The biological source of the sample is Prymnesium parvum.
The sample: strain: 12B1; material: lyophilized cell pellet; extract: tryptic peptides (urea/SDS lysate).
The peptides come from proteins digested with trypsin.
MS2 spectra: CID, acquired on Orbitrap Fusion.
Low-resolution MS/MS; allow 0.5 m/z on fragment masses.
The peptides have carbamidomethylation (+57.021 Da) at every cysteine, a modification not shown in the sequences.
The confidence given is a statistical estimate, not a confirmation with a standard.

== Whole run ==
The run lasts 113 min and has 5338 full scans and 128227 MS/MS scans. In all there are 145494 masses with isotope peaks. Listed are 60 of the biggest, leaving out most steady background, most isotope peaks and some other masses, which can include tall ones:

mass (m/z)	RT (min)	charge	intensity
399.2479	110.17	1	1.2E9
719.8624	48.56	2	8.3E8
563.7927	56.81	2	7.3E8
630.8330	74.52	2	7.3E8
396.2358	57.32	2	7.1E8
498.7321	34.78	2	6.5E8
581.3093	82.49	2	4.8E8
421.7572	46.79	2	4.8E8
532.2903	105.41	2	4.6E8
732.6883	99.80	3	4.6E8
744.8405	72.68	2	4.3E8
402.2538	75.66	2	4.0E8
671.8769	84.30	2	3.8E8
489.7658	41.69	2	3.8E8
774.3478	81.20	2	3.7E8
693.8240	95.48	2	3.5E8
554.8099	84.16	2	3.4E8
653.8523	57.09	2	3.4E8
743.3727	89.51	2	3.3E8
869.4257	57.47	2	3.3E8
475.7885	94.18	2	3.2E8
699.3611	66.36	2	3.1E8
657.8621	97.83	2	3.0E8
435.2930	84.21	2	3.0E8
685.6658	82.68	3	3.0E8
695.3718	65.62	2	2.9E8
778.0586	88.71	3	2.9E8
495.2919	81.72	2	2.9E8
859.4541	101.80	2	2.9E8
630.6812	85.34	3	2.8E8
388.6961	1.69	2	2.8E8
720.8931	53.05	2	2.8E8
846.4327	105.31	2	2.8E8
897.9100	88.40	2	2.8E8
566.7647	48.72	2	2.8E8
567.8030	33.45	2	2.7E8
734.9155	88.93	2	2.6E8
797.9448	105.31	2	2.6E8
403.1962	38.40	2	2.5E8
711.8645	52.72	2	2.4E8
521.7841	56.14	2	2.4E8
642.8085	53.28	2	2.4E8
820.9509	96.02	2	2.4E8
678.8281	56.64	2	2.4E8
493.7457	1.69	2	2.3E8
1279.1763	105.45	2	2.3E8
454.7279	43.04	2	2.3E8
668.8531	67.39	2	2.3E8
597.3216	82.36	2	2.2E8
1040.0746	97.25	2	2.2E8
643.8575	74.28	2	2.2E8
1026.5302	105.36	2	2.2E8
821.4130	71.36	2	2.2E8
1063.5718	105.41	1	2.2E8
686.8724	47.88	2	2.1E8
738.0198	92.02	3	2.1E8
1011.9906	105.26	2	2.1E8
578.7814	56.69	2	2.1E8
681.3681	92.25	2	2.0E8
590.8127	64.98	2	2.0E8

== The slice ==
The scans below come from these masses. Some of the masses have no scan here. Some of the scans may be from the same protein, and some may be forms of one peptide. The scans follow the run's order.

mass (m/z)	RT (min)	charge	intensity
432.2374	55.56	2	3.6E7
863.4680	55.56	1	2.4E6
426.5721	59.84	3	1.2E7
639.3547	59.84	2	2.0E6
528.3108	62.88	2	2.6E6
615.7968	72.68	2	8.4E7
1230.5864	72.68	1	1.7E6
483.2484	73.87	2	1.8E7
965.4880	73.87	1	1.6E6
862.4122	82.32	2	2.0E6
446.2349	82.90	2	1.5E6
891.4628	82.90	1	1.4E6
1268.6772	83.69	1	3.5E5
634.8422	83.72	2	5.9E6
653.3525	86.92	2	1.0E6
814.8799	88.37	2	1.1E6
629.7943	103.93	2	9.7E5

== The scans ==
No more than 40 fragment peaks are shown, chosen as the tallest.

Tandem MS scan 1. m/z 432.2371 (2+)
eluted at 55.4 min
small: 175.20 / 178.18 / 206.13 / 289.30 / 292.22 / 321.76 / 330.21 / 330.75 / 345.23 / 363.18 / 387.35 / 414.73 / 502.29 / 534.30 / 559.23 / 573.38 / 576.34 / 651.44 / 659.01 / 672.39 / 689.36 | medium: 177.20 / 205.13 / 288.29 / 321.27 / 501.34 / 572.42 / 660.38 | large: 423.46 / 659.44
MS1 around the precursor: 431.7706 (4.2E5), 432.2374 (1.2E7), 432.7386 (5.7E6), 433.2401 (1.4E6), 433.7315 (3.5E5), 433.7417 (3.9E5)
Peak labels: 175.20 [y1 +R] | 288.29 [y2 +L] | 387.35 [y3 +V] | 501.34 [y4 +N] | 572.42 [y5 +A] | 659.44 [y6 +S] | 330.21 [y6^2] | 205.13 [b2 +GF] | 292.22 [b3 +S] | 363.18 [b4 +A] | 576.34 [b6 +NV] | 321.27 [y6-H2O^2] | 345.23 [b4-H2O] | 177.20 [a2] | 423.46 [precursor-H2O^2] | 502.29 [y4 M+1] | 573.38 [y5 M+1] | 660.38 [y6 M+1]
Peptide call: GFSANVLR 99%

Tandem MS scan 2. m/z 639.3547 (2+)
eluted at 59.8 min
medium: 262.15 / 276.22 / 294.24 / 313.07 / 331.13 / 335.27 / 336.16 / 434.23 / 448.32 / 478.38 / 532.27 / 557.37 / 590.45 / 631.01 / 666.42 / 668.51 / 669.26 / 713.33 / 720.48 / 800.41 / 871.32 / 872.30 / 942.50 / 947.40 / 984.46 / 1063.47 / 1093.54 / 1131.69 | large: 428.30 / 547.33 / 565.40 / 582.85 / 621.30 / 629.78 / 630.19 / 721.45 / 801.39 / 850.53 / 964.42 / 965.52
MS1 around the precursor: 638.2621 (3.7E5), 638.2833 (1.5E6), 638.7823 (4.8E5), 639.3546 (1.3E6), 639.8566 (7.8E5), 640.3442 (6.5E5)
Peak labels: 294.24 [y2 +FK] | 478.38 [y4 +AI] | 565.40 [y5 +S] | 721.45 [y7 +GV] | 850.53 [y8 +E] | 965.52 [y9 +D] | 1093.54 [y10 +K] | 547.33 [y10^2] | 582.85 [y11^2 +A] | 428.30 [b4] | 557.37 [b5 +E] | 713.33 [b7 +GV] | 800.41 [b8 +S] | 984.46 [b10 +AI] | 1131.69 [b11 +F] | 276.22 [y2-H2O] | 630.19 [precursor-H2O^2]
Peptide call: IAKDEGVSAIFK 99%

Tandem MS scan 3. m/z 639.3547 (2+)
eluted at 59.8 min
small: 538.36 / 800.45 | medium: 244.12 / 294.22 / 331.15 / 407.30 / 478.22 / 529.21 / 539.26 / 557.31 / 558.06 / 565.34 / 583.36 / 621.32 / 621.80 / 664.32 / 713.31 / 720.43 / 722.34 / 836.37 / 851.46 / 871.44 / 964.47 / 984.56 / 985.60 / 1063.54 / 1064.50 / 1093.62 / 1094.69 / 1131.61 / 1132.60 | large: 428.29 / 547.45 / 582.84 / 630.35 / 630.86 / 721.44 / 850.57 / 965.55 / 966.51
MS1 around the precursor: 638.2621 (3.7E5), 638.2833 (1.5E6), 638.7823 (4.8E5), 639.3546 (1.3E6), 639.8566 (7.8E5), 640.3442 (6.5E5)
Same precursor as scan 2 and at about the same time. Recurring here: that scan's y4, y5, y7, y8, y9, y10, y10^2 and y11^2.
Peak labels: 294.22 [y2 +FK] | 407.30 [y3 +I] | 478.22 [y4 +A] | 565.34 [y5 +S] | 664.32 [y6 +V] | 721.44 [y7 +G] | 850.57 [y8 +E] | 965.55 [y9 +D] | 1093.62 [y10 +K] | 547.45 [y10^2] | 582.84 [y11^2 +A] | 428.29 [b4] | 557.31 [b5 +E] | 713.31 [b7 +GV] | 800.45 [b8 +S] | 871.44 [b9 +A] | 984.56 [b10 +I] | 1131.61 [b11 +F] | 538.36 [y10-H2O^2] | 539.26 [b5-H2O] | 529.21 [a5] | 630.35 [precursor-H2O^2] | 722.34 [y7 M+1] | 851.46 [y8 M+1] | 985.60 [b10 M+1] | 1094.69 [y10 M+1]
Peptide call: IAKDEGVSAIFK 99%

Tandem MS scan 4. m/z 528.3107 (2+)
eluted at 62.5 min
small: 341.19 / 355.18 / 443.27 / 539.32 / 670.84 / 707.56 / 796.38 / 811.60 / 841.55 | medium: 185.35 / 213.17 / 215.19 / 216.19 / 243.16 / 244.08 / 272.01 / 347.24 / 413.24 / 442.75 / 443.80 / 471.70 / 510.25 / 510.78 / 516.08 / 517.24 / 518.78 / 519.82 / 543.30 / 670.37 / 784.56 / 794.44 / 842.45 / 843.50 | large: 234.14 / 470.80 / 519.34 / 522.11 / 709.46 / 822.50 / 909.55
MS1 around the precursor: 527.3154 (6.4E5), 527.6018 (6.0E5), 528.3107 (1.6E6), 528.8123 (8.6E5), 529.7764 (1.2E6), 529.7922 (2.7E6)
Peak labels: 234.14 [y2 +SK] | 347.24 [y3 +I] | 784.56 [y8] | 470.80 [y9^2 +R] | 272.01 [b2 +DR] | 539.32 [b5 +GPL] | 709.46 [b7 +GL] | 822.50 [b8 +I] | 909.55 [b9 +S] | 216.19 [y2-H2O] | 443.27 [y4-NH3] | 244.08 [a2] | 519.34 [precursor-H2O^2]
Peptide call: DRGPLGLISK 99%

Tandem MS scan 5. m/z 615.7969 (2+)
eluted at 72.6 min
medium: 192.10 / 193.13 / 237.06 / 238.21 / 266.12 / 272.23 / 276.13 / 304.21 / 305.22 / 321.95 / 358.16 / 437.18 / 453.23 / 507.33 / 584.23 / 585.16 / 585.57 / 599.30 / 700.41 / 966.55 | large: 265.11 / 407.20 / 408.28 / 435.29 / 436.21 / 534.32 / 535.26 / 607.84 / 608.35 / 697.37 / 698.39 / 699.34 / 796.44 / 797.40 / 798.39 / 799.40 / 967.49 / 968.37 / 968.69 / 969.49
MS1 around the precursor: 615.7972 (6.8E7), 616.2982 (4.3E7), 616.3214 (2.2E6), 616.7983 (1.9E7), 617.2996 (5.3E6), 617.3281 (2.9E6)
Peak labels: 276.13 [y2 +TR] | 697.37 [y5 +NCF] | 796.44 [y6 +V] | 966.55 [y8 +GI] | 265.11 [b2 +YT] | 435.29 [b4 +GI] | 534.32 [b5 +V] | 304.21 [b3-H2O] | 237.06 [a2]
Peptide call: YTGIVNCFTR 99%

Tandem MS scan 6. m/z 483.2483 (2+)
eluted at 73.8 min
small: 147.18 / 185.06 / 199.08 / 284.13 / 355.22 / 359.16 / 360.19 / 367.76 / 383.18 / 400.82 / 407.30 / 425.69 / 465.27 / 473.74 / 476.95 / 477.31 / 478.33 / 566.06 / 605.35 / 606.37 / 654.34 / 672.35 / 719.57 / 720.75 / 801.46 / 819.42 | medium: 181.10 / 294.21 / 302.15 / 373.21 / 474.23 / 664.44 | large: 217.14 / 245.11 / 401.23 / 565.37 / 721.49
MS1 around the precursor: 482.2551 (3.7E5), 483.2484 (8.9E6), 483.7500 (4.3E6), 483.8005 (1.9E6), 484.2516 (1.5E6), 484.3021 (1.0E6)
Relative to scan 2, the neutral mass is about 312.21 Da lighter. Shared peaks include that scan's y2, y4, y5 and y7. Shifted by that mass: that scan's b5 to 245.11 (b2 here), b7 to 401.23 (b4 here), b10 to 672.35 (b7 here), b11 to 819.42 (b8 here).
Peak labels: 147.18 [y1 +K] | 294.21 [y2 +F] | 407.30 [y3 +I] | 478.33 [y4 +A] | 565.37 [y5 +S] | 664.44 [y6 +V] | 721.49 [y7 +G] | 245.11 [b2 +DE] | 302.15 [b3 +G] | 401.23 [b4 +V] | 672.35 [b7 +SAI] | 819.42 [b8 +F] | 284.13 [b3-H2O] | 383.18 [b4-H2O] | 654.34 [b7-H2O] | 217.14 [a2] | 373.21 [a4] | 474.23 [precursor-H2O^2]
Peptide call: DEGVSAIFK 99%

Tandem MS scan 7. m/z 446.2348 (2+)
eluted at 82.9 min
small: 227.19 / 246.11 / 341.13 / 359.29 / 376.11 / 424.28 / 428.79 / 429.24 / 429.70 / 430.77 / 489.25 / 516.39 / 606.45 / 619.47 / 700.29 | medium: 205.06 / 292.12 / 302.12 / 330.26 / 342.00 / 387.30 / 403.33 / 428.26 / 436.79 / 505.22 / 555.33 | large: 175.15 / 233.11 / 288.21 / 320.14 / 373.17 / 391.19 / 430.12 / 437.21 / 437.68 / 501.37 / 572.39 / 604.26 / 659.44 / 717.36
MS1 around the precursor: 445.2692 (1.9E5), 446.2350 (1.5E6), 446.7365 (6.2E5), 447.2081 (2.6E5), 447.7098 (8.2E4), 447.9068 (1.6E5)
Relative to scan 1, the neutral mass is about 28.00 Da heavier. The peaks in common include that scan's y1, y2, y3, y4, y5, y6 and y6^2. Moved by the same mass: that scan's b2 to 233.11, b3 to 320.14, b4 to 391.19, b6 to 604.26.
Peak labels: 175.15 [y1 +R] | 288.21 [y2 +L] | 387.30 [y3 +V] | 501.37 [y4 +N] | 572.39 [y5 +A] | 659.44 [y6 +S] | 330.26 [y6^2] | 233.11 [b2 +(fo)-GF] | 320.14 [b3 +S] | 391.19 [b4 +A] | 505.22 [b5 +N] | 604.26 [b6 +V] | 717.36 [b7 +L] | 555.33 [y5-NH3] | 302.12 [b3-H2O] | 373.17 [b4-H2O] | 700.29 [b7-NH3] | 205.06 [a2] | 292.12 [a3] | 437.21 [precursor-H2O^2]
Peptide call: (fo)-GFSANVLR 90%

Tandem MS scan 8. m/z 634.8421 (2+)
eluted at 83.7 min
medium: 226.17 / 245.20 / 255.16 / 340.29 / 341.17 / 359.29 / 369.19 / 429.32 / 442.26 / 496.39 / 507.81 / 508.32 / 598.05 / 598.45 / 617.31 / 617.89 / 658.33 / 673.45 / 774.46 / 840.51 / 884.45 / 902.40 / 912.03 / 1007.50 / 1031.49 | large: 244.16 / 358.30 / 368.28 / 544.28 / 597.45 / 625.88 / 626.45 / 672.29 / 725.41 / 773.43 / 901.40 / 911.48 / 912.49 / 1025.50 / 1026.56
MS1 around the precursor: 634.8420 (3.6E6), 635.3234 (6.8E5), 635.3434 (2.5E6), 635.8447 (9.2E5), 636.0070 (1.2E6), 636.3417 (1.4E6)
Peak labels: 244.16 [y2 +PK] | 358.30 [y3 +N] | 429.32 [y4 +A] | 544.28 [y5 +D] | 672.29 [y6 +Q] | 773.43 [y7 +T] | 901.40 [y8 +Q] | 507.81 [y9^2 +I] | 255.16 [b2 +(fo)-LL] | 368.28 [b3 +I] | 496.39 [b4 +Q] | 597.45 [b5 +T] | 725.41 [b6 +Q] | 840.51 [b7 +D] | 911.48 [b8 +A] | 1025.50 [b9 +N] | 226.17 [y2-H2O] | 884.45 [y8-NH3] | 442.26 [y8-H2O^2] | 1007.50 [b9-H2O] | 340.29 [a3] | 625.88 [precursor-H2O^2] | 359.29 [y3 M+1] | 369.19 [b3 M+1] | 673.45 [y6 M+1] | 774.46 [y7 M+1] | 902.40 [y8 M+1] | 1026.56 [b9 M+1]
Peptide call: (fo)-LLIQTQDANPK 90%

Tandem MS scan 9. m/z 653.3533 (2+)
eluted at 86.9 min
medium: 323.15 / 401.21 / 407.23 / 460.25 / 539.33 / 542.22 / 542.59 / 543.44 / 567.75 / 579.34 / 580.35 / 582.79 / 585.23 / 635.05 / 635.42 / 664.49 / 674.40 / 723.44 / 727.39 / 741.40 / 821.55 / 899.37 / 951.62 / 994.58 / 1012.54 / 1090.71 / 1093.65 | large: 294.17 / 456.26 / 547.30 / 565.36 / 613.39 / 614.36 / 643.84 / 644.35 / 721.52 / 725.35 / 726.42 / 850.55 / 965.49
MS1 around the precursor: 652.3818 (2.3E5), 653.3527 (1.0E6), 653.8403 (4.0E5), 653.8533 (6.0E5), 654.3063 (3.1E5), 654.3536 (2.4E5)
Compared with scan 2, this peptide measures about 28.00 Da heavier. The peaks in common include that scan's y2, y5, y7, y8, y9, y10 and y11^2. Moved by the same mass: that scan's b4 to 456.26, b5 to 585.23, b7 to 741.40, b10 to 1012.54.
Peak labels: 294.17 [y2 +FK] | 407.23 [y3 +I] | 565.36 [y5 +SA] | 664.49 [y6 +V] | 721.52 [y7 +G] | 850.55 [y8 +E] | 965.49 [y9 +D] | 1093.65 [y10 +K] | 582.79 [y11^2 +A] | 456.26 [b4] | 585.23 [b5 +E] | 741.40 [b7 +GV] | 899.37 [b9 +SA] | 1012.54 [b10 +I] | 580.35 [b11^2 +F] | 460.25 [y4-H2O] | 323.15 [b3-H2O] | 723.44 [b7-H2O] | 994.58 [b10-H2O] | 547.30 [y10^2 or y5-H2O] | 644.35 [precursor-H2O^2]
Peptide call: (fo)-IAKDEGVSAIFK 90%

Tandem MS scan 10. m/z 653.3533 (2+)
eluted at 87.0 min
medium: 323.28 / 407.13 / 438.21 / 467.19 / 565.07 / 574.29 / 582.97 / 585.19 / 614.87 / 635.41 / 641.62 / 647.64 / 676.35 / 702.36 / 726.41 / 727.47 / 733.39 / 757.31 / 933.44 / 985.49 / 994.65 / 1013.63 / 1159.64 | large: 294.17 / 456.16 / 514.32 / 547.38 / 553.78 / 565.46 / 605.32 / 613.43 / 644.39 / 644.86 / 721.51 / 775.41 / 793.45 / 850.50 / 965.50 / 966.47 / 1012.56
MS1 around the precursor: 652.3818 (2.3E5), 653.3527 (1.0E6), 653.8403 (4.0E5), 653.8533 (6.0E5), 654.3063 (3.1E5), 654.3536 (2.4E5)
Same precursor as scan 9 and at about the same time. Recurring here: that scan's b5, b10, y2, y5, y7, y8, y9 and y11^2.
Peak labels: 294.17 [y2 +FK] | 565.46 [y5 +SAI] | 721.51 [y7 +GV] | 850.50 [y8 +E] | 965.50 [y9 +D] | 582.97 [y11^2 +AK] | 456.16 [b4] | 585.19 [b5 +E] | 1012.56 [b10] | 1159.64 [b11 +F] | 323.28 [b3-H2O] | 438.21 [b4-H2O] | 547.38 [y5-H2O or y10^2] | 644.39 [precursor-H2O^2] | 966.47 [y9 M+1] | 1013.63 [b10 M+1]
Peptide call: (fo)-IAKDEGVSAIFK 90%

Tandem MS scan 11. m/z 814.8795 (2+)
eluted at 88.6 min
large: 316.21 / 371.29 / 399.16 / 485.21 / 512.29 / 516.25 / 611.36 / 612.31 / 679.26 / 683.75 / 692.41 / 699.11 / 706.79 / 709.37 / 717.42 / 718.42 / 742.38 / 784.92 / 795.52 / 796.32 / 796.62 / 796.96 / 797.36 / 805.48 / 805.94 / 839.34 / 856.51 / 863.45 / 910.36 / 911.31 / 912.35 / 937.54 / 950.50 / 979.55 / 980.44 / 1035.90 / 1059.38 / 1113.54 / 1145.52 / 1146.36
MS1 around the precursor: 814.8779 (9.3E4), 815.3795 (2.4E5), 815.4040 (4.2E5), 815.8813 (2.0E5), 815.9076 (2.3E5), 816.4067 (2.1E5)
Peak labels: 863.45 [y8] | 950.50 [y9 +S] | 1113.54 [y10 +Y] | 706.79 [y12^2 +WI] | 516.25 [b4] | 679.26 [b5 +Y] | 805.94 [precursor-H2O^2]
Peptide call: SEWIYSGTLDCAVK 90%

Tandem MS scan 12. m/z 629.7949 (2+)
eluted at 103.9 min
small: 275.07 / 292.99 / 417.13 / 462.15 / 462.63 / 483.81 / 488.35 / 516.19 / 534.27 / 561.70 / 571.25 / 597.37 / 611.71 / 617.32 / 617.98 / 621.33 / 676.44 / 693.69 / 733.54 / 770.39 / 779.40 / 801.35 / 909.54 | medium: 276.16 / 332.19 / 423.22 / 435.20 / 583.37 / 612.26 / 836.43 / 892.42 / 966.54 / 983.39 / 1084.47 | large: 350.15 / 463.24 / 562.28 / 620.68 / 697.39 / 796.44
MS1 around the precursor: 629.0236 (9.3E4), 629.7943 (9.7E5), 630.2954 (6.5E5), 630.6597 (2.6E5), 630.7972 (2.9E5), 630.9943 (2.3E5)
Relative to scan 5, this peptide measures about 28.00 Da heavier. Recurring here: that scan's y2, y5, y6 and y8. Moved by the same mass: that scan's b4 to 463.24, b5 to 562.28.
Peak labels: 276.16 [y2 +TR] | 423.22 [y3 +F] | 583.37 [y4 +C] | 697.39 [y5 +N] | 796.44 [y6 +V] | 909.54 [y7 +I] | 966.54 [y8 +G] | 483.81 [y8^2] | 350.15 [b3 +(fo)-YTG] | 463.24 [b4 +I] | 562.28 [b5 +V] | 676.44 [b6 +N] | 836.43 [b7 +C] | 983.39 [b8 +F] | 1084.47 [b9 +T] | 779.40 [y6-NH3] | 892.42 [y7-NH3] | 275.07 [b2-H2O] | 332.19 [b3-H2O] | 435.20 [a4] | 620.68 [precursor-H2O^2]
Peptide call: (fo)-YTGIVNCFTR 90%

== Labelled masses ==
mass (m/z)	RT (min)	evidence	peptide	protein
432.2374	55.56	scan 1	GFSANVLR	a variant or close relative of ADP/ATP translocase (E6Y2P6)
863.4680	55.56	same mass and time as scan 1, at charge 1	GFSANVLR	a variant or close relative of ADP/ATP translocase (E6Y2P6)
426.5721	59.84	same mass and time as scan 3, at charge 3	IAKDEGVSAIFK	a variant or close relative of ADP/ATP translocase (E6Y2P6)
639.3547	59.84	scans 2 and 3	IAKDEGVSAIFK	a variant or close relative of ADP/ATP translocase (E6Y2P6)
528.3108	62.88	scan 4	DRGPLGLISK	a variant or close relative of ADP/ATP translocase (E6Y2P6)
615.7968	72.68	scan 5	YTGIVNCFTR	ADP/ATP translocase (E6Y2P6)
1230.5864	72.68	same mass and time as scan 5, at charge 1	YTGIVNCFTR	ADP/ATP translocase (E6Y2P6)
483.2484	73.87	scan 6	DEGVSAIFK	a variant or close relative of ADP/ATP translocase (E6Y2P6)
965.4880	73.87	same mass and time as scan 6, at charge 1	DEGVSAIFK	a variant or close relative of ADP/ATP translocase (E6Y2P6)
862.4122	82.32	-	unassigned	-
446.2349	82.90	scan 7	(fo)-GFSANVLR	a variant or close relative of ADP/ATP translocase (E6Y2P6)
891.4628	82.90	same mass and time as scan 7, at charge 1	(fo)-GFSANVLR	a variant or close relative of ADP/ATP translocase (E6Y2P6)
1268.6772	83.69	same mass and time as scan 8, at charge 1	(fo)-LLIQTQDANPK	ADP/ATP translocase (E6Y2P6)
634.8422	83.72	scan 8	(fo)-LLIQTQDANPK	ADP/ATP translocase (E6Y2P6)
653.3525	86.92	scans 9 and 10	(fo)-IAKDEGVSAIFK	a variant or close relative of ADP/ATP translocase (E6Y2P6)
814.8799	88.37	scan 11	SEWIYSGTLDCAVK	a variant or close relative of ADP/ATP translocase (E6Y2P6)
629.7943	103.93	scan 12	(fo)-YTGIVNCFTR	ADP/ATP translocase (E6Y2P6)

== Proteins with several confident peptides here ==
- Scans 1, 2, 3, 4, 5, 6, 7, 8, 9, 10, 11 and 12: 7 peptides of ADP/ATP translocase (E6Y2P6) or of its close relatives.